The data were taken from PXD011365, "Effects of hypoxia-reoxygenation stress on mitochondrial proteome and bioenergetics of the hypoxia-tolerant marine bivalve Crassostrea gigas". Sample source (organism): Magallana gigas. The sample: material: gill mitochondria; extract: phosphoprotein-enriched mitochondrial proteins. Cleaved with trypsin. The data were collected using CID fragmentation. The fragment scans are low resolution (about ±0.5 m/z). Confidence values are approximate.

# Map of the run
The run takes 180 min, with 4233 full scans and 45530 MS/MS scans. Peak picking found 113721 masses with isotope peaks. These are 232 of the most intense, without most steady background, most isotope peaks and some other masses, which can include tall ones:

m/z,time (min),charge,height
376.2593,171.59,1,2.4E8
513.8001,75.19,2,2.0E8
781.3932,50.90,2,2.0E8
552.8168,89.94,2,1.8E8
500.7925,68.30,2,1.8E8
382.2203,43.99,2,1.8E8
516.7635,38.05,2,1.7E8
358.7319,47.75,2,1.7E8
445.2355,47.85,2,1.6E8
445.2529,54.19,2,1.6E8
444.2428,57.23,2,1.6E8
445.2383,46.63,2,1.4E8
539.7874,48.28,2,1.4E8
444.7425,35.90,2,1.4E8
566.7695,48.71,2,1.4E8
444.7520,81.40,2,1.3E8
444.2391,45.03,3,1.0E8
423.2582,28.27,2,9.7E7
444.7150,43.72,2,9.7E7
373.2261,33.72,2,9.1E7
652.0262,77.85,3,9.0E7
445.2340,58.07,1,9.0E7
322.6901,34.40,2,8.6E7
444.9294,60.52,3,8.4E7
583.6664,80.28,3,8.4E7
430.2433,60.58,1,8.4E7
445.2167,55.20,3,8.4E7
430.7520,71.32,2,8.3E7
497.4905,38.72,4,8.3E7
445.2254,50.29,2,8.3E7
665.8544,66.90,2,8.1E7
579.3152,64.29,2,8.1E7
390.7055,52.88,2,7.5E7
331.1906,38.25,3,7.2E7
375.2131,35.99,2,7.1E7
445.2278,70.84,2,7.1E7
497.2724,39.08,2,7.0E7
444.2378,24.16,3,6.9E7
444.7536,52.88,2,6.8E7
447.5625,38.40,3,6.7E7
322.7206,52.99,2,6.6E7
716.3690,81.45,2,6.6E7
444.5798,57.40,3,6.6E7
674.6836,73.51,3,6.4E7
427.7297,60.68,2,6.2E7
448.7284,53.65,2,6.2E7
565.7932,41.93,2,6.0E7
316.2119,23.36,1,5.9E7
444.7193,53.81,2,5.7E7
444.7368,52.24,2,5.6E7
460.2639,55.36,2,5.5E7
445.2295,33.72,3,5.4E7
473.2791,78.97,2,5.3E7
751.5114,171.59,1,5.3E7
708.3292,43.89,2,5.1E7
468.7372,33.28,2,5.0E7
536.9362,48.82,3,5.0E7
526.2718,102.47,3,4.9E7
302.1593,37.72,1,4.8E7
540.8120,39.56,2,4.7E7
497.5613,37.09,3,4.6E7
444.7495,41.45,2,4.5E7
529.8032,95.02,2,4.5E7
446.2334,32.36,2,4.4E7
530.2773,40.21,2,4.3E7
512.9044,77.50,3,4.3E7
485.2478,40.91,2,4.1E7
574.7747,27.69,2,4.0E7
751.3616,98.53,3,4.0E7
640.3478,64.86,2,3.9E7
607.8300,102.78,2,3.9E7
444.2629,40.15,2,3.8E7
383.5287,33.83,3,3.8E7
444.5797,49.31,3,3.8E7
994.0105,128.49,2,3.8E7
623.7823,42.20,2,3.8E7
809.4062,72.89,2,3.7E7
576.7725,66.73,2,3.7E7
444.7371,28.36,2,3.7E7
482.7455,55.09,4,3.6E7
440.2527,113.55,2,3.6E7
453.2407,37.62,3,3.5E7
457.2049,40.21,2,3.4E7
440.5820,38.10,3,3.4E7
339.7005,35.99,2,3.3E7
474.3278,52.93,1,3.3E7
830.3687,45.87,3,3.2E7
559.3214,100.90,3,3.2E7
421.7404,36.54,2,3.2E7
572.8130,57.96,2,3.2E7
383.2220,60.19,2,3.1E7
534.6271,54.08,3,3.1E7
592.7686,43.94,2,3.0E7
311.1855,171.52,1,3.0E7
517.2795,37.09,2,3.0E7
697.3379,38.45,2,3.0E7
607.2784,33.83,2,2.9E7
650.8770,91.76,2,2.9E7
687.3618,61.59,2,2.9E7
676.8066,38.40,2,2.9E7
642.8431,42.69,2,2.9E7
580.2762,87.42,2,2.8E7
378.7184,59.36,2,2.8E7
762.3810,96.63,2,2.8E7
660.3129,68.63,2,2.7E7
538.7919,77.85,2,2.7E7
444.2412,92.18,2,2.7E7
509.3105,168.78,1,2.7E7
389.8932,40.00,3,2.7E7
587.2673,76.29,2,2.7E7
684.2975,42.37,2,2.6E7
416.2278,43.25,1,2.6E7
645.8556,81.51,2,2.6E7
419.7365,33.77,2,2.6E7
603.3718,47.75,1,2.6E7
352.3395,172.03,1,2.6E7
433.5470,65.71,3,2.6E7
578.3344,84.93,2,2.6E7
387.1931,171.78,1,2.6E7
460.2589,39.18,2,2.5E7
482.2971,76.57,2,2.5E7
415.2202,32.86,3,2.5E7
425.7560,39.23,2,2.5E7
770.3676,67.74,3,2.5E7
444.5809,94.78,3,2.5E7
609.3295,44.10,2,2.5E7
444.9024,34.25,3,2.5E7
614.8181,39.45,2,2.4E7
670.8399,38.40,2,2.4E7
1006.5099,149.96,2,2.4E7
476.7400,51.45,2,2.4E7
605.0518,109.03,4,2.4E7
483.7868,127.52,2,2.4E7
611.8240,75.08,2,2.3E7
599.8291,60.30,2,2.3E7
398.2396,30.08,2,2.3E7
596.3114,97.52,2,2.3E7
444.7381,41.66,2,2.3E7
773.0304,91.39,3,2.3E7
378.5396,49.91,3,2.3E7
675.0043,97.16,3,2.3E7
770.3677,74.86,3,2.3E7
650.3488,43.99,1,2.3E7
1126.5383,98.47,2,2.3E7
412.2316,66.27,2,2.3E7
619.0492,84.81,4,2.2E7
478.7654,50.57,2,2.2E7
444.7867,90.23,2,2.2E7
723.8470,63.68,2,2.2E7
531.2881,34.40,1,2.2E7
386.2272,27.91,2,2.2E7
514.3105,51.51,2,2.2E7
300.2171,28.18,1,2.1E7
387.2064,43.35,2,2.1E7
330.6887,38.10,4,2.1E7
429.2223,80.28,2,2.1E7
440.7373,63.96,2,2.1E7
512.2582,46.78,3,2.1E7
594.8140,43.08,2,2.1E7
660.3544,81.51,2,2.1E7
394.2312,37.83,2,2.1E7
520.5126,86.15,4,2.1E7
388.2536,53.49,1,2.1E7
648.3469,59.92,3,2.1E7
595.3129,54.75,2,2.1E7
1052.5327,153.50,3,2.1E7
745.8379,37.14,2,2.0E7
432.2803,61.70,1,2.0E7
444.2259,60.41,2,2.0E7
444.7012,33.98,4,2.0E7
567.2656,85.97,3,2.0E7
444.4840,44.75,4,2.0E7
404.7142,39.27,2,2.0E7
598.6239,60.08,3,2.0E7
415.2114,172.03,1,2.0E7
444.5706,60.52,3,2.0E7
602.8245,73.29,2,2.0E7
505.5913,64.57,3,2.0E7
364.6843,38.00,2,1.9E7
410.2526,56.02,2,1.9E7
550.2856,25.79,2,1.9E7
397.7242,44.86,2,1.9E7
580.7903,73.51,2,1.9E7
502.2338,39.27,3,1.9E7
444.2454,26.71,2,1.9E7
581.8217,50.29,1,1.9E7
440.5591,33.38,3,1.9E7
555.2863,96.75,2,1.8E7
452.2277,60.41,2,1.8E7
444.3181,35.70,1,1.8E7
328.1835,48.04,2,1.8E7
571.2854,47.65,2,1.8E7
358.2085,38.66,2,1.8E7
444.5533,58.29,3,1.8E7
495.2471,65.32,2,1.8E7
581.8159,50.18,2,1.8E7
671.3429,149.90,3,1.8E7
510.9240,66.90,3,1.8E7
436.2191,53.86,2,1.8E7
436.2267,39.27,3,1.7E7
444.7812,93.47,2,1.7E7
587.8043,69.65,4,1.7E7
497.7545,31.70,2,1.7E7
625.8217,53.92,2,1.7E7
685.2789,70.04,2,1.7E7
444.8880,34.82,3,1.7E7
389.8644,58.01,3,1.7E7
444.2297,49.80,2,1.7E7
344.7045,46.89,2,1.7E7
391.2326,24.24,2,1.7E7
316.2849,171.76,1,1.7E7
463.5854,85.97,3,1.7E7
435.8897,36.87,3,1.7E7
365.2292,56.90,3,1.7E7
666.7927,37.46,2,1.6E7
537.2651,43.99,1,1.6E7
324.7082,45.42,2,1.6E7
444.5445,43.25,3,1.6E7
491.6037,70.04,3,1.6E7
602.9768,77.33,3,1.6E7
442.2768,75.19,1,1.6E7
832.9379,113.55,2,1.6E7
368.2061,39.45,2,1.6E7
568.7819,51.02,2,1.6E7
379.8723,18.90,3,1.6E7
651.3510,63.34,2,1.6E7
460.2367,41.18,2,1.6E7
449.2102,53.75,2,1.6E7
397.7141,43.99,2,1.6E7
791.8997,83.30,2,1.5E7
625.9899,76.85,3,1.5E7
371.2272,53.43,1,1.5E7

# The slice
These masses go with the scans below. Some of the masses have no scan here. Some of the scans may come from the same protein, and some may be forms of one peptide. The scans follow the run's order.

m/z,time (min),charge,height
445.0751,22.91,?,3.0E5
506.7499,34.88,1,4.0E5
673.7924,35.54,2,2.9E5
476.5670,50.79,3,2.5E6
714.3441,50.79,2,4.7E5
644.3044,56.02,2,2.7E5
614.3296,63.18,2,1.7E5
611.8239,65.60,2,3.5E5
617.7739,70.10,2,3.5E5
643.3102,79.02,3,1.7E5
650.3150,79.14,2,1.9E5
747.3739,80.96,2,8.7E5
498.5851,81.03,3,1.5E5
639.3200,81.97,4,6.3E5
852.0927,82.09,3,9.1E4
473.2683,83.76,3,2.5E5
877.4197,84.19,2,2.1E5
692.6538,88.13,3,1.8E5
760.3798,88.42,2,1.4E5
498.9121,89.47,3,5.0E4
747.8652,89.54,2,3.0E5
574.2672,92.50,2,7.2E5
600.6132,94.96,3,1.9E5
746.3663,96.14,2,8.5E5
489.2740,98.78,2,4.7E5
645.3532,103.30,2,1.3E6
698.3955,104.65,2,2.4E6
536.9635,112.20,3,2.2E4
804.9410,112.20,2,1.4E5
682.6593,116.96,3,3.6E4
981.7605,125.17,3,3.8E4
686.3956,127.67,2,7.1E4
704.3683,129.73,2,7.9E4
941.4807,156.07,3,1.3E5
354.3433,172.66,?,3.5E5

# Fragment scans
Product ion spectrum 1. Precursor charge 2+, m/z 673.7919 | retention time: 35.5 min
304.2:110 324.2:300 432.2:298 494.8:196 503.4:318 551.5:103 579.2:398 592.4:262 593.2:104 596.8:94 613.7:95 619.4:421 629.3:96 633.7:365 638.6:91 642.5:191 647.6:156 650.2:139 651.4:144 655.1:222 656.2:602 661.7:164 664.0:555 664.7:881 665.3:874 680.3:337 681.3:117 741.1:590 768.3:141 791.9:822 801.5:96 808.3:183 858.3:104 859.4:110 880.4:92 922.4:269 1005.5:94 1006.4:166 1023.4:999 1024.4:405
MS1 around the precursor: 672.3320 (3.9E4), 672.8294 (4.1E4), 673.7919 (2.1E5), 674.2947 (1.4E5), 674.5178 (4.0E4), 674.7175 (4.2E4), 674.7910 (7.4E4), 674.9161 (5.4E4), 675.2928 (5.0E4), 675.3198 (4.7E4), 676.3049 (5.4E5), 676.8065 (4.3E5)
Peak identities:
* 304.2 = y_2 +ER
* 432.2 = y_3 +Q
* 579.2 = y_4 +F
* 680.3 = y_5 +T
* 808.3 = y_6 +Q
* 922.4 = y_7 +N
* 1023.4 = y_8 +T
* 592.4 = y_9^2 +C[Carbamidomethyl]
* 324.2 = b_2 +YC[Carbamidomethyl]
* 768.3 = b_6
* 1006.4 = y_8-NH3
* 650.2 = b_5-NH3
* 664.7 = precursor-H2O^2
* 681.3 = y_5+i
* 1024.4 = y_8+i
Proposed peptide: YC[Carbamidomethyl]TNQTFQER
Chance of being right: 99%

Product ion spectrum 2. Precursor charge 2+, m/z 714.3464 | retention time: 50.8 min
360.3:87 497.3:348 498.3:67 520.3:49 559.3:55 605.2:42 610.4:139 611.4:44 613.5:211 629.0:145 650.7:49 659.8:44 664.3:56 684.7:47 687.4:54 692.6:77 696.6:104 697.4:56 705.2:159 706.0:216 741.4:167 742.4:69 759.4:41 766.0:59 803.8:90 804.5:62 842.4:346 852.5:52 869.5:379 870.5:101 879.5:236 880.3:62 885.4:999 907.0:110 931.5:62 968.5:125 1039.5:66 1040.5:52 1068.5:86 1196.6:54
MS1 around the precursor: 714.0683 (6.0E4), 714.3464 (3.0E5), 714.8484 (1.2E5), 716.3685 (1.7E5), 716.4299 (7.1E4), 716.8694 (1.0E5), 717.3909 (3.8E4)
Peak identities:
* 360.3 = y_3 +QGR
* 497.3 = y_4 +H
* 610.4 = y_5 +I
* 741.4 = y_6 +M
* 869.5 = y_7 +Q
* 968.5 = y_8 +V
* 1039.5 = y_9 +A
* 520.3 = y_9^2
* 613.5 = y_11^2 +GE
* 559.3 = b_6
* 687.4 = b_7 +Q
* 931.5 = b_9 +MI
* 1068.5 = b_10 +H
* 1196.6 = b_11 +Q
* 852.5 = y_7-NH3
* 705.2 = precursor-H2O^2
* 498.3 = y_4+i
* 611.4 = y_5+i
* 742.4 = y_6+i
* 870.5 = y_7+i
Proposed peptide: AMGEAVQMIHQGR
Chance of being right: 99%

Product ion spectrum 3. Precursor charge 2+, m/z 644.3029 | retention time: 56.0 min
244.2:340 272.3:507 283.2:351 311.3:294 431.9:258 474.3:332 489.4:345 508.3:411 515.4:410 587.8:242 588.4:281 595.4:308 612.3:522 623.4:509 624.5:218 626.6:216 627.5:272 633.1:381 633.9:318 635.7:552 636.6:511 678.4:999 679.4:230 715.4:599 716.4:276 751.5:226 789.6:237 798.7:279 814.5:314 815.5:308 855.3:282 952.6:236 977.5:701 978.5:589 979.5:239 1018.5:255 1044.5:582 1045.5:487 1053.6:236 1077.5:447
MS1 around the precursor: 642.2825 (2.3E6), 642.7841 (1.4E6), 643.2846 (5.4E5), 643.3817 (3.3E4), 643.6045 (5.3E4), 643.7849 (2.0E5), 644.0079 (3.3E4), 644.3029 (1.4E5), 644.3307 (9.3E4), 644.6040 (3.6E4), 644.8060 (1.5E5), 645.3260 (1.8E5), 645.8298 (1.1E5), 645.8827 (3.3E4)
Peak identities:
* 244.2 = y_2 +PK
* 715.4 = y_7
* 814.5 = y_8 +V
* 977.5 = y_9 +Y
* 489.4 = y_9^2
* 311.3 = b_2 +YF
* 474.3 = b_3 +Y
* 1044.5 = b_9
* 283.2 = a_2
* 635.7 = precursor-H2O^2
* 716.4 = y_7+i
* 1045.5 = b_9+i
Proposed peptide: YFYVNQGGDPK
Chance of being right: 99%

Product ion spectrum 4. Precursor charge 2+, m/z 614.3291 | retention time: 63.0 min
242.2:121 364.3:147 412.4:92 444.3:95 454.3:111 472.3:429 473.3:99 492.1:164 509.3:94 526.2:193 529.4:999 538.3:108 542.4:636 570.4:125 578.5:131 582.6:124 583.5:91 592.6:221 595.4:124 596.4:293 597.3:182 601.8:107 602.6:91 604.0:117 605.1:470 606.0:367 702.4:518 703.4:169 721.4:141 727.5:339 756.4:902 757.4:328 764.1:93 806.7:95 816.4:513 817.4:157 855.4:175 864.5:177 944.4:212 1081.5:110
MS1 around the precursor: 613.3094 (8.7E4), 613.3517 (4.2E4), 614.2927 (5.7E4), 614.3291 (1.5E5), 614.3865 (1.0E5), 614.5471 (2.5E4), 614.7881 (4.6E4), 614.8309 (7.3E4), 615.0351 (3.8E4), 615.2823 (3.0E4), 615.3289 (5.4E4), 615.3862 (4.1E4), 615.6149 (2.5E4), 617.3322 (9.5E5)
Peak identities:
* 364.3 = y_3 +GC[Carbamidomethyl]K
* 492.1 = y_4 +Q
* 702.4 = y_6 +PL
* 816.4 = y_7 +N
* 944.4 = y_8 +Q
* 529.4 = y_9^2 +L
* 412.4 = b_4
* 526.2 = b_5 +N
* 864.5 = b_8 +PLQ
* 1081.5 = b_10 +GC[Carbamidomethyl]
* 509.3 = b_5-NH3
* 703.4 = y_6+i
* 817.4 = y_7+i
Proposed peptide: AVLQNPLQGC[Carbamidomethyl]K
Chance of being right: 99%

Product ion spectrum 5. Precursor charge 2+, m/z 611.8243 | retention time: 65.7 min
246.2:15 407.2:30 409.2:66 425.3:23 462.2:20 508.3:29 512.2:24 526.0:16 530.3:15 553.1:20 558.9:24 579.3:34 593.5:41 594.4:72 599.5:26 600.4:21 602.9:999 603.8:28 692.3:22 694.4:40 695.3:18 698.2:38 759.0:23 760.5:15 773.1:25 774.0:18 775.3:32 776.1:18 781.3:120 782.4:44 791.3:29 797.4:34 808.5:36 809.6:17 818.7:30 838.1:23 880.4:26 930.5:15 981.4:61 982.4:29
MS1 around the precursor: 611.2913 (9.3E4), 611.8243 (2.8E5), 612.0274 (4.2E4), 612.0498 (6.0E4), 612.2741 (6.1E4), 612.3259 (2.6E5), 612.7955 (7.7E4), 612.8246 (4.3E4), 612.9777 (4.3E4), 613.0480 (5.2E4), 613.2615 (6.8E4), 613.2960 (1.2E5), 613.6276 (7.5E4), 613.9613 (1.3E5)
Peak identities:
* 409.2 = y_3 +YAR
* 508.3 = y_4 +V
* 579.3 = y_5 +A
* 694.4 = y_6 +D
* 781.3 = y_7 +S
* 880.4 = y_8 +V
* 981.4 = y_9 +T
* 425.3 = b_4-NH3
* 512.2 = b_5-NH3
* 797.4 = b_8-NH3
* 602.9 = precursor-H2O^2
* 695.3 = y_6+i
* 782.4 = y_7+i
* 982.4 = y_9+i
Proposed peptide: QLTVSDAVYAR
Chance of being right: 99%

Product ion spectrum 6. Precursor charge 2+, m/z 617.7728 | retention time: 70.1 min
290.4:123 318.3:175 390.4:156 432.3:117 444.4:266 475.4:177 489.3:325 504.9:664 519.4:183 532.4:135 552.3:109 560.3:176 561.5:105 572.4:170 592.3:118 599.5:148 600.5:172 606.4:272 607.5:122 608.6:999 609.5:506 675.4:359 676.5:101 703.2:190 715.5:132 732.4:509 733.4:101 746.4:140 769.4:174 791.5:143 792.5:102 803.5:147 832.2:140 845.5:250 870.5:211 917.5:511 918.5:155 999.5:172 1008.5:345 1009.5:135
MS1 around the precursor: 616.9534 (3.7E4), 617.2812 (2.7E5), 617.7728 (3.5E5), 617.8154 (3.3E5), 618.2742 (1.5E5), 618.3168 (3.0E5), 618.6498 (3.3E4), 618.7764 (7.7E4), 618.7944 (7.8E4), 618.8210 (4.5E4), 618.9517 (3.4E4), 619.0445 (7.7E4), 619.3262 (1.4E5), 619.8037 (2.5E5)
Peak identities:
* 489.3 = y_4
* 675.4 = y_5 +W
* 803.5 = y_6 +Q
* 917.5 = y_7 +N
* 552.3 = y_8^2 +W
* 318.3 = b_2 +MW
* 560.3 = b_4 +NQ
* 746.4 = b_5 +W
* 432.3 = y_3 or b_3
* 608.6 = precursor-H2O^2
* 676.5 = y_5+i
* 918.5 = y_7+i
Proposed peptide: MWNQWGEQR
Chance of being right: 99%

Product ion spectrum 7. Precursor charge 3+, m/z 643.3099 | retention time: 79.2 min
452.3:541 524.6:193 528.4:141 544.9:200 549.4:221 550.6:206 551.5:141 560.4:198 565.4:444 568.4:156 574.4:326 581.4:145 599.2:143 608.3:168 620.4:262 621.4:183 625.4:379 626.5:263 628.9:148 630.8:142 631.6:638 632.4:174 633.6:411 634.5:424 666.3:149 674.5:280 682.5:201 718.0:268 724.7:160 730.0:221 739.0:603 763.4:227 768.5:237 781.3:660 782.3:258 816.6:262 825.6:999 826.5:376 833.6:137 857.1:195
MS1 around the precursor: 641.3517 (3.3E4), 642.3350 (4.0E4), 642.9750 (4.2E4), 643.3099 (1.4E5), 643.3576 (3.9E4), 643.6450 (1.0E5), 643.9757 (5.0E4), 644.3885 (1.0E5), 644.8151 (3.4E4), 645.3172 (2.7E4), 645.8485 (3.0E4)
Peak identities:
* 452.3 = y_3 +YNR
* 565.4 = y_4 +I
* 666.3 = y_5 +T
* 781.3 = y_6 +D
* 549.4 = b_4
* 620.4 = b_5 +A
* 574.4 = b_10^2
* 682.5 = b_12^2 +DT
* 739.0 = b_13^2 +I
* 763.4 = y_6-H2O
* 730.0 = b_13-H2O^2
* 782.3 = y_6+i
Proposed peptide: KC[Propionamide]FVAPDDTVDTIYNR
Chance of being right: 35%

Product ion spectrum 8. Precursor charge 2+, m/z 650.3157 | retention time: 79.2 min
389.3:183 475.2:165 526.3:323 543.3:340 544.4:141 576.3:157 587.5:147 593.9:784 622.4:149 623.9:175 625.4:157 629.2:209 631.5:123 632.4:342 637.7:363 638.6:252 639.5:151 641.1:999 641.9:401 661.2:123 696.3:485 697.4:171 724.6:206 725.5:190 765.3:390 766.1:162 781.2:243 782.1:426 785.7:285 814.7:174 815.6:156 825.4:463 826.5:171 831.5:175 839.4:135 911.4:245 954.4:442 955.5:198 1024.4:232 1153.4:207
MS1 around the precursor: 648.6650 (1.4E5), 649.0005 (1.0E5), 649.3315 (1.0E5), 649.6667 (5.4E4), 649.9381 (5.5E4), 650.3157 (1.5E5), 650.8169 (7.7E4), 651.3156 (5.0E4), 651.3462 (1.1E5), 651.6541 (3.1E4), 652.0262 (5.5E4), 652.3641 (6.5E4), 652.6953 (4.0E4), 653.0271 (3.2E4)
Peak identities:
* 389.3 = y_3 +LEK
* 526.3 = y_4 +H
* 696.3 = y_6 +GL
* 825.4 = y_7 +E
* 954.4 = y_8 +E
* 543.3 = y_9^2 +M
* 593.9 = y_10^2 +T
* 475.2 = b_4
* 661.2 = b_6 +EG
* 911.4 = b_8 +LH
* 1024.4 = b_9 +L
* 1153.4 = b_10 +E
* 622.4 = y_5-NH3
* 641.1 = precursor-H2O^2
* 697.4 = y_6+i
* 826.5 = y_7+i
* 955.5 = y_8+i
Proposed peptide: [Acetyl]-ATMEEGLHLEK
Chance of being right: 99%

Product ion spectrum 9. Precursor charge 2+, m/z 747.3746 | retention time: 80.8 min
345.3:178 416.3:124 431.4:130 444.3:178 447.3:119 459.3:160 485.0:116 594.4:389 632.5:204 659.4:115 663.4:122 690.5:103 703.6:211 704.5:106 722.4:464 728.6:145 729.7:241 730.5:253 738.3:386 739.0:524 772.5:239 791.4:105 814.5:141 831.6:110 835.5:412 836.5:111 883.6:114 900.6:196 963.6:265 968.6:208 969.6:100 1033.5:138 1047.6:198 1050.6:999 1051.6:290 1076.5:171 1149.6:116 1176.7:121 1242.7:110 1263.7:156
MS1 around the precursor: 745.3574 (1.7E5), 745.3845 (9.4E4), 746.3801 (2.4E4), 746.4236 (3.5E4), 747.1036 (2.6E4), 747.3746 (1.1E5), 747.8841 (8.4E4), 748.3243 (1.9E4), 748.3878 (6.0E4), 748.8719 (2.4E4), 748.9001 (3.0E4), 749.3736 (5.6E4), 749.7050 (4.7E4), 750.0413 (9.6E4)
Peak identities:
* 447.3 = y_4
* 594.4 = y_5 +F
* 722.4 = y_6 +Q
* 835.5 = y_7 +L
* 963.6 = y_8 +Q
* 1050.6 = y_9 +S
* 1149.6 = y_10 +V
* 1263.7 = y_11 +N
* 632.5 = y_11^2
* 345.3 = b_3 +MVN
* 444.3 = b_4 +V
* 659.4 = b_6 +SQ
* 772.5 = b_7 +L
* 900.6 = b_8 +Q
* 1047.6 = b_9 +F
* 1176.7 = b_10 +E
* 1033.5 = y_9-NH3
* 883.6 = b_8-NH3
* 416.3 = a_4
* 738.3 = precursor-H2O^2
* 836.5 = y_7+i
* 1051.6 = y_9+i
Proposed peptide: MVNVSQLQFENGK
Chance of being right: 99%

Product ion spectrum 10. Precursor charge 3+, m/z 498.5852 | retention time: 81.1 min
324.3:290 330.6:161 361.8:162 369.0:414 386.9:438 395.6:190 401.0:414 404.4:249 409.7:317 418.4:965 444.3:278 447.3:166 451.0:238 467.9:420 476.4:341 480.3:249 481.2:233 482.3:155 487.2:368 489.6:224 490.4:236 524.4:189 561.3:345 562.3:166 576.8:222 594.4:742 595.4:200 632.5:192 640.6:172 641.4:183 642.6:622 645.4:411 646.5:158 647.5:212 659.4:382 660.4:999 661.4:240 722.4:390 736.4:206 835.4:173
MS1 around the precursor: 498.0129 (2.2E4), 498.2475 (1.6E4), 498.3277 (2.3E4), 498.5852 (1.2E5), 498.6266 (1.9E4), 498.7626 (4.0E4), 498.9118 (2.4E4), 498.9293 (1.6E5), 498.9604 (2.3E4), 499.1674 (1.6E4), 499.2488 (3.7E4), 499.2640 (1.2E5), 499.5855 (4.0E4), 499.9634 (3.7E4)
Same neutral mass as scan 9, in a different charge state and at about the same time. Shared peaks include that scan's b_4, b_6, y_4, y_5, y_6, y_7 and y_11^2.
Peak identities:
* 447.3 = y_4
* 594.4 = y_5 +F
* 722.4 = y_6 +Q
* 361.8 = y_6^2
* 835.4 = y_7 +L
* 418.4 = y_7^2
* 632.5 = y_11^2
* 444.3 = b_4
* 659.4 = b_6 +SQ
* 330.6 = b_6^2
* 386.9 = b_7^2 +L
* 451.0 = b_8^2 +Q
* 524.4 = b_9^2 +F
* 595.4 = y_5+i
Proposed peptide: MVNVSQLQFENGK
Chance of being right: 99%

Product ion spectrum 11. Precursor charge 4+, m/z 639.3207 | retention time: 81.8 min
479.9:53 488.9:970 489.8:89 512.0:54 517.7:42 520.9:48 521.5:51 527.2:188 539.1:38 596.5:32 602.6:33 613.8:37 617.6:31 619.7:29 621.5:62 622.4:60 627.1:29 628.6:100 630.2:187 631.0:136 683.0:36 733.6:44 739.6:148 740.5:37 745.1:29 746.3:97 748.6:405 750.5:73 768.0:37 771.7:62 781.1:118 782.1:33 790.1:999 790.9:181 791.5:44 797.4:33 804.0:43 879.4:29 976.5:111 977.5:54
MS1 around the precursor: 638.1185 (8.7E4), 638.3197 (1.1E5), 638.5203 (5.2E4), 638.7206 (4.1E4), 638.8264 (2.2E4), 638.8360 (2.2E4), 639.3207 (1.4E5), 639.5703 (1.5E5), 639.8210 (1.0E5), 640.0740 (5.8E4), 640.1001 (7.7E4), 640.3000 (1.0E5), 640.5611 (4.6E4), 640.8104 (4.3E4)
Peak identities:
* 621.5 = y_5
* 750.5 = y_6 +E
* 879.4 = y_7 +E
* 488.9 = y_8^2 +P
* 739.6 = b_13^2
* 790.1 = b_14^2 +T
* 527.2 = b_14^3
* 781.1 = y_13^2 or b_14-H2O^2
* 976.5 = y_8 or b_9-H2O
Proposed peptide: FGKEDTSQTKLELTPEEETMIK
Chance of being right: 90%

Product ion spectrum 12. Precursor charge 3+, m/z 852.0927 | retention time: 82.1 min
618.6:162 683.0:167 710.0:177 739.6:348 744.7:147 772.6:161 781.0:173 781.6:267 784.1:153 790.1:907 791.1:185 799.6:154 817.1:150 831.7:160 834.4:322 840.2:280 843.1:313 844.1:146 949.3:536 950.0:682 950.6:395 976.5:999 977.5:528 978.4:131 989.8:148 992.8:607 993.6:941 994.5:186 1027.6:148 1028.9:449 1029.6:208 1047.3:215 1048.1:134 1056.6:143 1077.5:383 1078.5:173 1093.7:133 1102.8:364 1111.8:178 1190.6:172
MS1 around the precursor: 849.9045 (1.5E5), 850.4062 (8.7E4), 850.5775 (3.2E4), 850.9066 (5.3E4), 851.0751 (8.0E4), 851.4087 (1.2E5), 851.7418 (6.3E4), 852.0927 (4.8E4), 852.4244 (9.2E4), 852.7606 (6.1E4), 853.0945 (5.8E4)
Peak identities:
* 976.5 = y_8
* 1077.5 = y_9 +T
* 1190.6 = y_10 +L
* 831.7 = y_14^2
* 989.8 = y_17^2 +TSQ
* 1047.3 = y_18^2 +D
* 1111.8 = y_19^2 +E
* 618.6 = b_11^2
* 683.0 = b_12^2 +E
* 739.6 = b_13^2 +L
* 790.1 = b_14^2 +T
* 781.0 = y_13^2 or b_14-H2O^2
* 977.5 = y_8+i
* 1078.5 = y_9+i
Proposed peptide: FGKEDTSQTKLELTPEEETMIK
Chance of being right: 90%

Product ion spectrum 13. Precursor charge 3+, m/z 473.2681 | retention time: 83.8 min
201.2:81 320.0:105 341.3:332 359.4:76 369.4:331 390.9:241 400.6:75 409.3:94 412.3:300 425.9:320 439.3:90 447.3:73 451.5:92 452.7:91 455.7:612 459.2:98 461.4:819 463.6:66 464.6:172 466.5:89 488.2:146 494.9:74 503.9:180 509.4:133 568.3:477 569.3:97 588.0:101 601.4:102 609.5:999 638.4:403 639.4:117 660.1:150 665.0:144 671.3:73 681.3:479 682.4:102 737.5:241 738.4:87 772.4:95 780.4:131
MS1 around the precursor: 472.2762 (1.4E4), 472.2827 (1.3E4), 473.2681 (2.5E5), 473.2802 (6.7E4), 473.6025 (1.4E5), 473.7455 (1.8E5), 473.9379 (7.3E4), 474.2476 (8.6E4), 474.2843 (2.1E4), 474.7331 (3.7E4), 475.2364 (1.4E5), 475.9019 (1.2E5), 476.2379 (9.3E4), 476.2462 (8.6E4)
Peak identities:
* 439.3 = y_3 +EYK
* 568.3 = y_4 +E
* 681.3 = y_5 +L
* 341.3 = y_5^2
* 780.4 = y_6 +V
* 390.9 = y_6^2
* 455.7 = y_7^2 +E
* 503.9 = y_8^2 +P
* 412.3 = b_4
* 509.4 = b_5 +P
* 638.4 = b_6 +E
* 320.0 = b_6^2
* 737.5 = b_7 +V
* 369.4 = b_7^2
* 425.9 = b_8^2 +L
* 494.9 = y_8-H2O^2
* 569.3 = y_4+i
* 639.4 = b_6+i
* 682.4 = y_5+i
* 738.4 = b_7+i
Proposed peptide: KVAIPEVLEEYK
Chance of being right: 99%

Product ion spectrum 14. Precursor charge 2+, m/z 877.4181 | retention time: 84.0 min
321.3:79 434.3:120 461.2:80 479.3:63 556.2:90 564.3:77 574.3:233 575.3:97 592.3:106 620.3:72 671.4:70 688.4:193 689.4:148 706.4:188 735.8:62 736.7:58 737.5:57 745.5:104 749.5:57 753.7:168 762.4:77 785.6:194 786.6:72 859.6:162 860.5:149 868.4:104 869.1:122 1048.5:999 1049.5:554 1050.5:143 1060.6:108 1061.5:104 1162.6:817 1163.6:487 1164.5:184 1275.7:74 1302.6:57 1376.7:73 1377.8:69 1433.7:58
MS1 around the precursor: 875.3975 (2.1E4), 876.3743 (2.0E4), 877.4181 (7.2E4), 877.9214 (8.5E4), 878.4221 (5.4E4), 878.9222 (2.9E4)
Peak identities:
* 321.3 = y_2 +C[Propionamide]K
* 434.3 = y_3 +I
* 620.3 = y_5 +SV
* 749.5 = y_6 +E
* 1048.5 = y_9 +PSD
* 1162.6 = y_10 +N
* 1275.7 = y_11 +I
* 1376.7 = y_12 +T
* 753.7 = y_13^2 +E
* 479.3 = b_4
* 592.3 = b_5 +I
* 706.4 = b_6 +N
* 1433.7 = b_13
* 461.2 = b_4-H2O
* 574.3 = b_5-H2O
* 688.4 = b_6-H2O
* 1302.6 = b_12-H2O
* 564.3 = a_5
* 868.4 = precursor-H2O^2
* 575.3 = b_5-H2O+i
* 1049.5 = y_9+i
* 1163.6 = y_10+i
* 1377.8 = y_12+i
Proposed peptide: TFETINPSDESVIC[Propionamide]K
Chance of being right: 75%

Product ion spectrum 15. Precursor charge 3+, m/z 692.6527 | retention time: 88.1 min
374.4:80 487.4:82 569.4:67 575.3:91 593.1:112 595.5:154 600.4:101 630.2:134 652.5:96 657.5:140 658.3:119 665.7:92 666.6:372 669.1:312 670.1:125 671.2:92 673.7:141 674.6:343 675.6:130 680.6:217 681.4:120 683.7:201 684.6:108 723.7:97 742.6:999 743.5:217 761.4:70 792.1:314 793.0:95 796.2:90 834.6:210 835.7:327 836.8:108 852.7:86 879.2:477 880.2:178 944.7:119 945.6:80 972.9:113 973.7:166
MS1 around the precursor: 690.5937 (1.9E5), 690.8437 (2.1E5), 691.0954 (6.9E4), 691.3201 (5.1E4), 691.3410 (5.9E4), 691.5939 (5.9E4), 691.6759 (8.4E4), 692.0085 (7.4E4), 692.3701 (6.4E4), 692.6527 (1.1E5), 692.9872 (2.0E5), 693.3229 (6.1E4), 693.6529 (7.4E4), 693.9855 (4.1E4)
Peak identities:
* 374.4 = y_4
* 487.4 = y_5 +I
* 761.4 = y_7 +NC[Carbamidomethyl]
* 595.5 = y_11^2
* 669.1 = y_12^2 +F
* 742.6 = y_13^2 +F
* 792.1 = y_14^2 +V
* 835.7 = y_15^2 +S
* 879.2 = y_16^2 +S
* 944.7 = y_17^2 +M
* 972.9 = y_18^2 +G
* 593.1 = b_6
* 575.3 = b_6-H2O
* 630.2 = y_17^3 or y_6-NH3
Proposed peptide: MGMSSVFFNKGENC[Carbamidomethyl]IAAGR
Chance of being right: 99%

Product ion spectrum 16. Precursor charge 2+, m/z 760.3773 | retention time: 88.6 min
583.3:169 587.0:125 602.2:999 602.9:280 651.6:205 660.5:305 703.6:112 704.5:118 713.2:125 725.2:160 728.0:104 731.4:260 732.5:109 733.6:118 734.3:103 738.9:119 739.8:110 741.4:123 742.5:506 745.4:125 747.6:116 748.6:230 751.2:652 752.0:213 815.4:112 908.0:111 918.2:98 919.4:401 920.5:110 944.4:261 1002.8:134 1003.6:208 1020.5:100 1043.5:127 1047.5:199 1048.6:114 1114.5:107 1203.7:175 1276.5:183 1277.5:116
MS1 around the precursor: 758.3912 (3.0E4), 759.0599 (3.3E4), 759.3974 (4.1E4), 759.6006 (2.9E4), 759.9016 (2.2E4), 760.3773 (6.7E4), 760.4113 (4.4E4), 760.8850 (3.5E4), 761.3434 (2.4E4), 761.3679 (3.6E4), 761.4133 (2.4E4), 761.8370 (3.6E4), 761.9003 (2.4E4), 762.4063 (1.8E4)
Peak identities:
* 587.0 = y_5
* 815.4 = y_7 +DI
* 944.4 = y_8 +E
* 1043.5 = y_9 +V
* 1114.5 = y_10 +A
* 1276.5 = b_11
* 751.2 = precursor-H2O^2
* 1277.5 = b_11+i
Proposed peptide: IYEAVEDIDEVPK
Chance of being right: 99%

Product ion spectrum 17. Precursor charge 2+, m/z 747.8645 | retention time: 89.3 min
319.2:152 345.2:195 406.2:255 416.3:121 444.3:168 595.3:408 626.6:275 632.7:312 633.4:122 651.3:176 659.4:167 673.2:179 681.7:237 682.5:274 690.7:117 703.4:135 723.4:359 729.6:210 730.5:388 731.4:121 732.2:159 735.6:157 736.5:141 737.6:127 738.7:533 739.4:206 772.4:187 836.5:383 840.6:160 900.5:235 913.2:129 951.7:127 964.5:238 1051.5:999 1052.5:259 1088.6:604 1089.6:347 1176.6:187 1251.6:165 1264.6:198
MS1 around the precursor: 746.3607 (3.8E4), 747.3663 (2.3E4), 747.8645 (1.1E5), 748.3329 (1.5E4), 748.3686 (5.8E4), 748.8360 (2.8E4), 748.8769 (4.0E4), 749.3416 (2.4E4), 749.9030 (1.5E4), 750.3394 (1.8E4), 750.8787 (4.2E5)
Relative to scan 9, the neutral mass is about 0.98 Da heavier. Recurring here: that scan's b_3, b_4, b_6, b_7, b_8, b_10 and y_11^2.
Peak identities:
* 319.2 = y_3 +N[Deamidated]GK
* 595.3 = y_5 +FE
* 723.4 = y_6 +Q
* 836.5 = y_7 +L
* 964.5 = y_8 +Q
* 1051.5 = y_9 +S
* 1264.6 = y_11 +NV
* 632.7 = y_11^2
* 682.5 = y_12^2 +V
* 345.2 = b_3 +MVN
* 444.3 = b_4 +V
* 659.4 = b_6 +SQ
* 772.4 = b_7 +L
* 900.5 = b_8 +Q
* 1176.6 = b_10 +FE
* 416.3 = a_4
* 738.7 = precursor-H2O^2
* 1052.5 = y_9+i
Proposed peptide: MVNVSQLQFEN[Deamidated]GK
Chance of being right: 95%

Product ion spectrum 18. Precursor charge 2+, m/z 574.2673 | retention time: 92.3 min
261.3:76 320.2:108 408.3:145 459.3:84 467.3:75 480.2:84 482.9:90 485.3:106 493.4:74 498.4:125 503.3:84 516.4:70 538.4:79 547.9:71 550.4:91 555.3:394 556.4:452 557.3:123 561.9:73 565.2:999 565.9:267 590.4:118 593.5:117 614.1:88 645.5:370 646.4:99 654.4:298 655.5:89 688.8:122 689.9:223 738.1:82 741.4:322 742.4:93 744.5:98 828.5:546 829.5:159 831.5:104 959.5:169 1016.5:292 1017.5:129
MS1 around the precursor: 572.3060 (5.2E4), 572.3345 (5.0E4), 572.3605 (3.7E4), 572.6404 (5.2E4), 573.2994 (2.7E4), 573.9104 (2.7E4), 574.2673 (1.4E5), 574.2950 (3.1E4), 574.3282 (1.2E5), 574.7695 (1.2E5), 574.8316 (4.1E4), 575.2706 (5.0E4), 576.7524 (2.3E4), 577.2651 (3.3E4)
Peak identities:
* 261.3 = y_2 +NK
* 408.3 = y_3 +F
* 555.3 = y_4 +F
* 654.4 = y_5 +V
* 741.4 = y_6 +S
* 828.5 = y_7 +S
* 959.5 = y_8 +M
* 480.2 = y_8^2
* 1016.5 = y_9 +G
* 320.2 = b_3 +MGM
* 538.4 = y_4-NH3
* 565.2 = precursor-H2O^2
* 655.5 = y_5+i
* 742.4 = y_6+i
* 829.5 = y_7+i
* 1017.5 = y_9+i
Proposed peptide: MGMSSVFFNK
Chance of being right: 99%

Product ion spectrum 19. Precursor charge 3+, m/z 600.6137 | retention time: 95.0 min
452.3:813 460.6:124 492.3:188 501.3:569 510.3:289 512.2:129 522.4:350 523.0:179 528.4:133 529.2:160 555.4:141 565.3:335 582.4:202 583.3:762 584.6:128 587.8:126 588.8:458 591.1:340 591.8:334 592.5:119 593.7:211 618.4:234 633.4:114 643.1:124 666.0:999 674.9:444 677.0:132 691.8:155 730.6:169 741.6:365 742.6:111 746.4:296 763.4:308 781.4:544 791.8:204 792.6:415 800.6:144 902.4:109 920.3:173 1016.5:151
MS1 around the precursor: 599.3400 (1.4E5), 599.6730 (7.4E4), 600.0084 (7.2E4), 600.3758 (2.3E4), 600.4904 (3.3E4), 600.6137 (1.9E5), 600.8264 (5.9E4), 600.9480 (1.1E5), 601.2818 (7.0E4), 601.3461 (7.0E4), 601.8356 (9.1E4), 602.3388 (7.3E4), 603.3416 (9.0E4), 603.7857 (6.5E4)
Peak identities:
* 452.3 = y_3 +YNR
* 565.3 = y_4 +I
* 781.4 = y_6 +DT
* 492.3 = b_4
* 920.3 = b_8
* 460.6 = b_8^2
* 510.3 = b_9^2 +V
* 618.4 = b_11^2 +DT
* 674.9 = b_12^2 +I
* 902.4 = b_8-H2O
* 501.3 = b_9-H2O^2
* 666.0 = b_12-H2O^2
Proposed peptide: C[Propionamide]FVAPDDTVDTIYNR
Chance of being right: 35%

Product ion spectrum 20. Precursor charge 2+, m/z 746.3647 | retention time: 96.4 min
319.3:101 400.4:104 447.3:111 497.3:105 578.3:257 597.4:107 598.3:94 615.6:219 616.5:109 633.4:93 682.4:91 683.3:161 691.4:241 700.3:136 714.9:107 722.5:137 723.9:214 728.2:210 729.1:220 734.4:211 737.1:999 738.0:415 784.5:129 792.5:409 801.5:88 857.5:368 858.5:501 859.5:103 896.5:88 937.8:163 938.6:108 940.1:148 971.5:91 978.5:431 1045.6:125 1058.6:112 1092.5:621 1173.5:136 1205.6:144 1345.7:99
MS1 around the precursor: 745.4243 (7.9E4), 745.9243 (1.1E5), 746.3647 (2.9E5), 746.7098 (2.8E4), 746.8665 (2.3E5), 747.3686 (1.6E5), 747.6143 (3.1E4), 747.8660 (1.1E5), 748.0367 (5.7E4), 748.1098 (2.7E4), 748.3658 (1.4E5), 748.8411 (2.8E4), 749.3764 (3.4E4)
Peak identities:
* 319.3 = y_3 +GDK
* 447.3 = y_4 +Q
* 578.3 = y_5 +M
* 691.4 = y_6 +L
* 792.5 = y_7 +T
* 978.5 = y_8 +W
* 1092.5 = y_9 +N
* 1205.6 = y_10 +I
* 400.4 = b_5
* 700.3 = b_7 +NW
* 801.5 = b_8 +T
* 1045.6 = b_10 +LM
* 1173.5 = b_11 +Q
* 1345.7 = b_13 +GD
* 497.3 = b_6-NH3
* 683.3 = b_7-NH3
* 784.5 = b_8-NH3
* 896.5 = b_9-H2O
* 682.4 = b_7-H2O or y_12^2
* 737.1 = precursor-H2O^2
Proposed peptide: GASAINWTLMQGDK
Chance of being right: 99%

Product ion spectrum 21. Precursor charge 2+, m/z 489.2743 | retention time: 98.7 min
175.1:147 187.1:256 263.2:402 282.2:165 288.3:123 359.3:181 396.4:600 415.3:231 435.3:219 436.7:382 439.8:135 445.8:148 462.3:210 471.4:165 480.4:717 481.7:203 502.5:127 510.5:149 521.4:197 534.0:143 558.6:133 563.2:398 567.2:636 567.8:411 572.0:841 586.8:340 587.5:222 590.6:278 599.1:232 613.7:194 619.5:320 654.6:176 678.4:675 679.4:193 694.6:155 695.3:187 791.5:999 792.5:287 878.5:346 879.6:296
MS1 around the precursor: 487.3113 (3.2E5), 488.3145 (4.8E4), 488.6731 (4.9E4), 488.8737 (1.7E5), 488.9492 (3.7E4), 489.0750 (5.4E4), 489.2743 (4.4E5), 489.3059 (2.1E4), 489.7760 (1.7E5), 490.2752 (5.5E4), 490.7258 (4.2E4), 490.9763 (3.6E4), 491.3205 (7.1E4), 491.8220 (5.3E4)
Peak identities:
* 175.1 = y_1 +R
* 288.3 = y_2 +I
* 435.3 = y_3 +F
* 563.2 = y_4 +Q
* 678.4 = y_5 +D
* 791.5 = y_6 +L
* 396.4 = y_6^2
* 878.5 = y_7 +S
* 439.8 = y_7^2
* 187.1 = b_2 +VS
* 415.3 = b_4 +LD
* 282.2 = b_3-H2O
* 480.4 = precursor-H2O^2
* 679.4 = y_5+i
* 792.5 = y_6+i
Proposed peptide: VSLDQFIR
Chance of being right: 99%

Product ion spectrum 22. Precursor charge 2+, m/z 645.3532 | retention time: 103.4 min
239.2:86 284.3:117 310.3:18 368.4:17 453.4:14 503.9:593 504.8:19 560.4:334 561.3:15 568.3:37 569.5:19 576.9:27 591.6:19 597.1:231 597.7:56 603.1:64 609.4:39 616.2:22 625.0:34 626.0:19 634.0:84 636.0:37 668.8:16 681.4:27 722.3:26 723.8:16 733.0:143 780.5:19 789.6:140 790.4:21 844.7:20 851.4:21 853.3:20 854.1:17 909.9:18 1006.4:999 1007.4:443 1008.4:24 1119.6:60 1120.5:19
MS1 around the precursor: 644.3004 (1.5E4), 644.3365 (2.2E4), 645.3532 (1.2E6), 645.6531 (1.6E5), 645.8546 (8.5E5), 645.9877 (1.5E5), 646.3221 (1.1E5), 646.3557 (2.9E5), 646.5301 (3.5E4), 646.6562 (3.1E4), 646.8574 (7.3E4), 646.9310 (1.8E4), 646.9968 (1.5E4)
Relative to scan 13, this peptide measures about 128.09 Da lighter. Shared peaks include scan 13's y_4, y_5 and y_8^2. Moved by the same mass: that scan's b_4 to 284.3 (b_3 here), b_7 to 609.4 (b_6 here).
Peak identities:
* 568.3 = y_4
* 681.4 = y_5 +L
* 1006.4 = y_8 +PEV
* 503.9 = y_8^2
* 1119.6 = y_9 +I
* 560.4 = y_9^2
* 284.3 = b_3 +VAI
* 609.4 = b_6 +PEV
* 722.3 = b_7 +L
* 851.4 = b_8 +E
* 1007.4 = y_8+i
* 1120.5 = y_9+i
Proposed peptide: VAIPEVLEEYK
Chance of being right: 99%

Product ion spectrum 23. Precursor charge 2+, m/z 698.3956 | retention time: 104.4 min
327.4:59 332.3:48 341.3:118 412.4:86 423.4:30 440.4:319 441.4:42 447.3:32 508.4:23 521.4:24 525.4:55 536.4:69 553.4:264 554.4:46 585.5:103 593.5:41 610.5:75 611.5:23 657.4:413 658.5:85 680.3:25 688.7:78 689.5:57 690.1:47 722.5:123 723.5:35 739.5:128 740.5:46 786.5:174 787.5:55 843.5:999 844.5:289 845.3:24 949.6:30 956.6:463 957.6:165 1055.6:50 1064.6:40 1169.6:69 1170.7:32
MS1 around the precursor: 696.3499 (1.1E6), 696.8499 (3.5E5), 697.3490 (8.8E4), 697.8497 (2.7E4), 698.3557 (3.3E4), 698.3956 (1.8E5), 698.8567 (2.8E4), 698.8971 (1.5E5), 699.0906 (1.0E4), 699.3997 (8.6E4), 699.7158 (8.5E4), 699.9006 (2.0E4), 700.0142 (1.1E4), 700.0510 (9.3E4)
Peak identities: none made
Proposed peptide: unidentified

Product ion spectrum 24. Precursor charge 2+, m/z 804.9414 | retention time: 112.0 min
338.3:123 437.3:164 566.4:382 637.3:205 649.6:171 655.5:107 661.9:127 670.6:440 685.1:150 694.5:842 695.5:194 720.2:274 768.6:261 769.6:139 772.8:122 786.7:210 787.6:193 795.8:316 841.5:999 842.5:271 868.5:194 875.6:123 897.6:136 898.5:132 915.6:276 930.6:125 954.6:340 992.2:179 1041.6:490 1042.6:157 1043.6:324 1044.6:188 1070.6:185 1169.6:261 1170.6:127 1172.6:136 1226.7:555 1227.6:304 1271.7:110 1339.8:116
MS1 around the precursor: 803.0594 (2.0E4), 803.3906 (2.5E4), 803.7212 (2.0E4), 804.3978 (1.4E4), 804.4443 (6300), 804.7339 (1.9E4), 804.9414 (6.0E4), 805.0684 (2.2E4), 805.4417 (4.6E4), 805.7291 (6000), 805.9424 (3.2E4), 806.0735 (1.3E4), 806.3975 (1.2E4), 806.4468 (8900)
Peak identities:
* 338.3 = y_2 +YR
* 437.3 = y_3 +V
* 566.4 = y_4 +E
* 637.3 = y_5 +A
* 694.5 = y_6 +G
* 841.5 = y_7 +F
* 954.6 = y_8 +L
* 1041.6 = y_9 +S
* 1169.6 = y_10 +Q
* 1226.7 = y_11 +G
* 1339.8 = y_12 +I
* 670.6 = y_12^2
* 720.2 = y_13^2 +V
* 655.5 = b_7
* 768.6 = b_8 +L
* 915.6 = b_9 +F
* 1043.6 = b_11 +GA
* 1172.6 = b_12 +E
* 1271.7 = b_13 +V
* 897.6 = b_9-H2O
* 795.8 = precursor-H2O^2
* 695.5 = y_6+i
* 769.6 = b_8+i
* 842.5 = y_7+i
* 1042.6 = y_9+i
* 1044.6 = b_11+i
* 1170.6 = y_10+i
* 1227.6 = y_11+i
Proposed peptide: VAVIGQSLFGAEVYR
Chance of being right: 99%

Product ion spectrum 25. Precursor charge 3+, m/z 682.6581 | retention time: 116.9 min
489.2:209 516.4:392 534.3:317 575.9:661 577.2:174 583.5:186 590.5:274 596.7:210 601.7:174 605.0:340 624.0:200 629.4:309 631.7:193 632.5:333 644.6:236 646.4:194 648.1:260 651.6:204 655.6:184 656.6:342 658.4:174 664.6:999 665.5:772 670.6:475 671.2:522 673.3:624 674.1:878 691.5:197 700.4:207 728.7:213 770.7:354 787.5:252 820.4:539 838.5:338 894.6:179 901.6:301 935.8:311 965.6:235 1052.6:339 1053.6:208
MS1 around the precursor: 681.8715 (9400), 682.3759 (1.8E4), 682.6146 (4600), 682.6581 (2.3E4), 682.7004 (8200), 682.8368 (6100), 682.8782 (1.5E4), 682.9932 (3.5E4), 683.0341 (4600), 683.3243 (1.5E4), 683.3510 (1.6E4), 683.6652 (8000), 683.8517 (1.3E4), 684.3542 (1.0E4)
Peak identities:
* 590.5 = y_5
* 691.5 = y_6 +T
* 838.5 = y_7 +F
* 577.2 = y_11^2
* 894.6 = b_9
* 965.6 = b_10 +A
* 1052.6 = b_11 +S
* 605.0 = b_13^2 +GV
* 770.7 = b_16-H2O^2
* 1053.6 = b_11+i
Proposed peptide: SAN[Deamidated]GTEYGLASGVFTTDINK
Chance of being right: 70%

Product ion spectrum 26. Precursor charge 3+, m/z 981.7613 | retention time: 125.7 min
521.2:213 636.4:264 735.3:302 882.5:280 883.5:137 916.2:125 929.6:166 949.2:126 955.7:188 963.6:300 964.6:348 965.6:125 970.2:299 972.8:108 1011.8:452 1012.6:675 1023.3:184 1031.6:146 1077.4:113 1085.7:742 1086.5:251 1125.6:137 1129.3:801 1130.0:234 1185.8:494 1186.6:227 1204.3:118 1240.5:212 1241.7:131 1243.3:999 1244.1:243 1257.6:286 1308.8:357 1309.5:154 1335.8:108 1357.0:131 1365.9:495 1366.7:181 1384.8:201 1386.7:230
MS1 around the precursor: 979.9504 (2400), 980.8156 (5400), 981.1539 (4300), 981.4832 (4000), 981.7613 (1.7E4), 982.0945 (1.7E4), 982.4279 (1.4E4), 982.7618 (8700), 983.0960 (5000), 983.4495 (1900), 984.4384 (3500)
Peak identities:
* 521.2 = y_5
* 636.4 = y_6 +D
* 735.3 = y_7 +V
* 882.5 = y_8 +F
* 1125.6 = y_10 +NE
* 1240.5 = y_11 +D
* 963.6 = y_16^2
* 1085.7 = y_18^2 +FP
* 1129.3 = y_19^2 +S
* 1185.8 = y_20^2 +L
* 1243.3 = y_21^2 +D
* 1308.8 = y_22^2 +M
* 1365.9 = y_23^2 +N
* 1031.6 = b_17^2
* 1011.8 = y_17^2 or y_9
* 1357.0 = b_23^2 or y_23-H2O^2
* 883.5 = y_8+i
* 1241.7 = y_11+i
Proposed peptide: VNNMDLSFPHQC[Carbamidomethyl]FIDNEFVDSSDGR
Chance of being right: 99%

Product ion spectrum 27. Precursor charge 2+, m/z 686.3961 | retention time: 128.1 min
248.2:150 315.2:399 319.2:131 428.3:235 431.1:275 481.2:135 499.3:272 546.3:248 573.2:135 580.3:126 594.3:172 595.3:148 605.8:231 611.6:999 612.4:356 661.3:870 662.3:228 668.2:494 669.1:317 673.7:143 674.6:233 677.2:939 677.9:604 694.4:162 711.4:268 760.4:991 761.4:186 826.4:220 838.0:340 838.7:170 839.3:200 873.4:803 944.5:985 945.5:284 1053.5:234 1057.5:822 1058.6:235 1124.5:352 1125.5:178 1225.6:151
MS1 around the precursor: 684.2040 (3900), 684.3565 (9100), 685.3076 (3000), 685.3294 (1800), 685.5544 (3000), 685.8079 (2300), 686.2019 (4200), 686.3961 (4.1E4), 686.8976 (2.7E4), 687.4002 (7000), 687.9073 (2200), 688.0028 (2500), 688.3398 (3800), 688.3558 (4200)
Peak identities:
* 248.2 = y_2 +TK
* 319.2 = y_3 +A
* 546.3 = y_5 +NL
* 661.3 = y_6 +D
* 760.4 = y_7 +V
* 873.4 = y_8 +L
* 944.5 = y_9 +A
* 1057.5 = y_10 +I
* 315.2 = b_3 +NSI
* 428.3 = b_4 +I
* 499.3 = b_5 +A
* 711.4 = b_7 +LV
* 826.4 = b_8 +D
* 1053.5 = b_10 +NL
* 1124.5 = b_11 +A
* 1225.6 = b_12 +T
* 481.2 = b_5-H2O
* 594.3 = b_6-H2O
* 694.4 = b_7-NH3
* 677.2 = precursor-H2O^2
* 662.3 = y_6+i
* 761.4 = y_7+i
* 945.5 = y_9+i
* 1058.6 = y_10+i
* 1125.5 = b_11+i
Proposed peptide: NSIIALVDNLATK
Chance of being right: 99%

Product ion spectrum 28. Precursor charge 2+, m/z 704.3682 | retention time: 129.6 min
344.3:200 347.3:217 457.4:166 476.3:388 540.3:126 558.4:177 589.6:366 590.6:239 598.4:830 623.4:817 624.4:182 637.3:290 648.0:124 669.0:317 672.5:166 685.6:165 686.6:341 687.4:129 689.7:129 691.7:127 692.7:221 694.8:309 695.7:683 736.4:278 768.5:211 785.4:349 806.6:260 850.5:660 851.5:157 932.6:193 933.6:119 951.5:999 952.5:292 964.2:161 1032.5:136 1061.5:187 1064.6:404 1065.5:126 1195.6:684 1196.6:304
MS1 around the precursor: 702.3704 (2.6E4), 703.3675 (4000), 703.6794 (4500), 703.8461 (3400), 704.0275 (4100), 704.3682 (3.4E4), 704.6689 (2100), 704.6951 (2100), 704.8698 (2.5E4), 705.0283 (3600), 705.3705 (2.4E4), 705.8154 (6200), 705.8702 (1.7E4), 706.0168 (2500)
Peak identities:
* 347.3 = y_3 +GDR
* 476.3 = y_4 +E
* 623.4 = y_5 +F
* 736.4 = y_6 +L
* 850.5 = y_7 +N
* 951.5 = y_8 +T
* 1064.6 = y_9 +L
* 1195.6 = y_10 +M
* 598.4 = y_10^2
* 648.0 = y_11^2 +V
* 344.3 = b_3 +IVM
* 457.4 = b_4 +L
* 558.4 = b_5 +T
* 672.5 = b_6 +N
* 785.4 = b_7 +L
* 932.6 = b_8 +F
* 1061.5 = b_9 +E
* 540.3 = b_5-H2O
* 768.5 = b_7-NH3
* 695.7 = precursor-H2O^2
* 624.4 = y_5+i
* 851.5 = y_7+i
* 933.6 = b_8+i
* 952.5 = y_8+i
* 1065.5 = y_9+i
* 1196.6 = y_10+i
Proposed peptide: IVMLTNLFEGDR
Chance of being right: 99%

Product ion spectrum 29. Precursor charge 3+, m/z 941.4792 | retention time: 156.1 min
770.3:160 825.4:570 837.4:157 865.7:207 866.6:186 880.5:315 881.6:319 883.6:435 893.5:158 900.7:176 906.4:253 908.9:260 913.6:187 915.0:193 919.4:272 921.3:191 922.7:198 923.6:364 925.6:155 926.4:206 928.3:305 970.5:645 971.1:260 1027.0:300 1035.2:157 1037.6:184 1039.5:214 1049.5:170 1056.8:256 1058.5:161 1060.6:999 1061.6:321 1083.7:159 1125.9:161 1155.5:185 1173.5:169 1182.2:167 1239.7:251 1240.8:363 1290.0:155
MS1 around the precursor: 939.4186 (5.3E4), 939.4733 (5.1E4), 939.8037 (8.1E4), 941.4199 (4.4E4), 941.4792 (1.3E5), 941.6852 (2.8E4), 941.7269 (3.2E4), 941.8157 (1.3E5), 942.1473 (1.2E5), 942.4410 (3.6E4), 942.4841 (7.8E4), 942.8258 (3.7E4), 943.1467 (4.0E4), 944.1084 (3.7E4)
Peak identities:
* 1060.6 = y_9
* 1173.5 = y_10 +I
* 970.5 = y_16^2
* 1027.0 = y_17^2 +L
* 770.3 = b_8
* 883.6 = b_9 +L
* 825.4 = b_15^2
* 1155.5 = y_10-H2O
* 1290.0 = y_22^2 or b_23^2
* 1061.6 = y_9+i
Proposed peptide: SVGAELNVLPFC[Carbamidomethyl]SQFIPMDVINFPK
Chance of being right: 60%

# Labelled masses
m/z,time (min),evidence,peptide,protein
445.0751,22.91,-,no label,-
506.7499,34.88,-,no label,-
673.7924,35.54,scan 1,YC[Carbamidomethyl]TNQTFQER,Ephexin-1 (A0A8W8JUA0)
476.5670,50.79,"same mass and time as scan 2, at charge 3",AMGEAVQMIHQGR,10-formyltetrahydrofolate dehydrogenase (A0A8W8LWV5)
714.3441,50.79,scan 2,AMGEAVQMIHQGR,10-formyltetrahydrofolate dehydrogenase (A0A8W8LWV5)
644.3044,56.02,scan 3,YFYVNQGGDPK,Myosin-Id (A0A8W8MGZ1)
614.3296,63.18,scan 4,AVLQNPLQGC[Carbamidomethyl]K,Actin-related protein 2/3 complex subunit 5 (A0A8W8KWY2)
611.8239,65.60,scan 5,QLTVSDAVYAR,Myosin-Id (A0A8W8MGZ1)
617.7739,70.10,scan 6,MWNQWGEQR,Surfeit locus protein 4 (K1PJP7)
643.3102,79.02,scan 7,KC[Propionamide]FVAPDDTVDTIYNR (only a guess),"10-formyltetrahydrofolate dehydrogenase (A0A8W8LWV5), if the peptide is right"
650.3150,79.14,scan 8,[Acetyl]-ATMEEGLHLEK,Protein lin-7 homolog (K1PTW4)
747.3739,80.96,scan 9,MVNVSQLQFENGK,10-formyltetrahydrofolate dehydrogenase (A0A8W8LWV5)
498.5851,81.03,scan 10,MVNVSQLQFENGK,10-formyltetrahydrofolate dehydrogenase (A0A8W8LWV5)
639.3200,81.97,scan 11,FGKEDTSQTKLELTPEEETMIK,10-formyltetrahydrofolate dehydrogenase (A0A8W8LWV5)
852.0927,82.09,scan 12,FGKEDTSQTKLELTPEEETMIK,10-formyltetrahydrofolate dehydrogenase (A0A8W8LWV5)
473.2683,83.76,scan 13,KVAIPEVLEEYK,10-formyltetrahydrofolate dehydrogenase (A0A8W8LWV5)
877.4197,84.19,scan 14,TFETINPSDESVIC[Propionamide]K (uncertain),"10-formyltetrahydrofolate dehydrogenase (A0A8W8LWV5), if the peptide is right"
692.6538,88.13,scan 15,MGMSSVFFNKGENC[Carbamidomethyl]IAAGR,10-formyltetrahydrofolate dehydrogenase (A0A8W8LWV5)
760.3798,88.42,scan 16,IYEAVEDIDEVPK,Ephexin-1 (A0A8W8JUA0)
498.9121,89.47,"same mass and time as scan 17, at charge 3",MVNVSQLQFEN[Deamidated]GK,10-formyltetrahydrofolate dehydrogenase (A0A8W8LWV5)
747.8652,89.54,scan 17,MVNVSQLQFEN[Deamidated]GK,10-formyltetrahydrofolate dehydrogenase (A0A8W8LWV5)
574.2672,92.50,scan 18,MGMSSVFFNK,10-formyltetrahydrofolate dehydrogenase (A0A8W8LWV5)
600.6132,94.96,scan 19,C[Propionamide]FVAPDDTVDTIYNR (only a guess),"10-formyltetrahydrofolate dehydrogenase (A0A8W8LWV5), if the peptide is right"
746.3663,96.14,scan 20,GASAINWTLMQGDK,10-formyltetrahydrofolate dehydrogenase (A0A8W8LWV5)
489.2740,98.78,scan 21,VSLDQFIR,protein-tyrosine-phosphatase (K1PLY9)
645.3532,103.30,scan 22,VAIPEVLEEYK,10-formyltetrahydrofolate dehydrogenase (A0A8W8LWV5)
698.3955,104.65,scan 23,no label,-
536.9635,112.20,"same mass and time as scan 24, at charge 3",VAVIGQSLFGAEVYR,10-formyltetrahydrofolate dehydrogenase (A0A8W8LWV5)
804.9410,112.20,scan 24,VAVIGQSLFGAEVYR,10-formyltetrahydrofolate dehydrogenase (A0A8W8LWV5)
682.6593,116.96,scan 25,SAN[Deamidated]GTEYGLASGVFTTDINK (uncertain),"10-formyltetrahydrofolate dehydrogenase (A0A8W8LWV5), if the peptide is right"
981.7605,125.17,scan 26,VNNMDLSFPHQC[Carbamidomethyl]FIDNEFVDSSDGR,10-formyltetrahydrofolate dehydrogenase (A0A8W8LWV5)
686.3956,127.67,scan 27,NSIIALVDNLATK,Myosin-Id (A0A8W8MGZ1)
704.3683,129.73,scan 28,IVMLTNLFEGDR,protein-tyrosine-phosphatase (K1PLY9)
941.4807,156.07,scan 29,SVGAELNVLPFC[Carbamidomethyl]SQFIPMDVINFPK (uncertain),"10-formyltetrahydrofolate dehydrogenase (A0A8W8LWV5), if the peptide is right"
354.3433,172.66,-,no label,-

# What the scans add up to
- Scans 1 and 16: 2 peptides of Ephexin-1 (A0A8W8JUA0, Magallana gigas). These scans cover residues 1102-1114 and 1255-1264 of its 1623 residues.
- Scans 2, 9, 10, 11, 12, 13, 15, 17, 18, 20, 22, 24 and 26: 10 peptides of 10-formyltetrahydrofolate dehydrogenase (A0A8W8LWV5, Magallana gigas). These scans cover residues 3-17, 63-74, 115-128, 175-187, 285-297, 304-325, 411-435 and 692-710 of its 904 residues. Scans 7, 14, 19, 25 and 29 may belong here too.
- Scans 3, 5 and 27: 3 peptides of Myosin-Id (A0A8W8MGZ1, Magallana gigas). These scans cover residues 236-246, 341-351 and 581-593 of its 1014 residues.
- Scans 21 and 28: 2 peptides of protein-tyrosine-phosphatase (CGI_10001559, K1PLY9, Magallana gigas). These scans cover residues 57-64 and 153-164 of its 473 residues.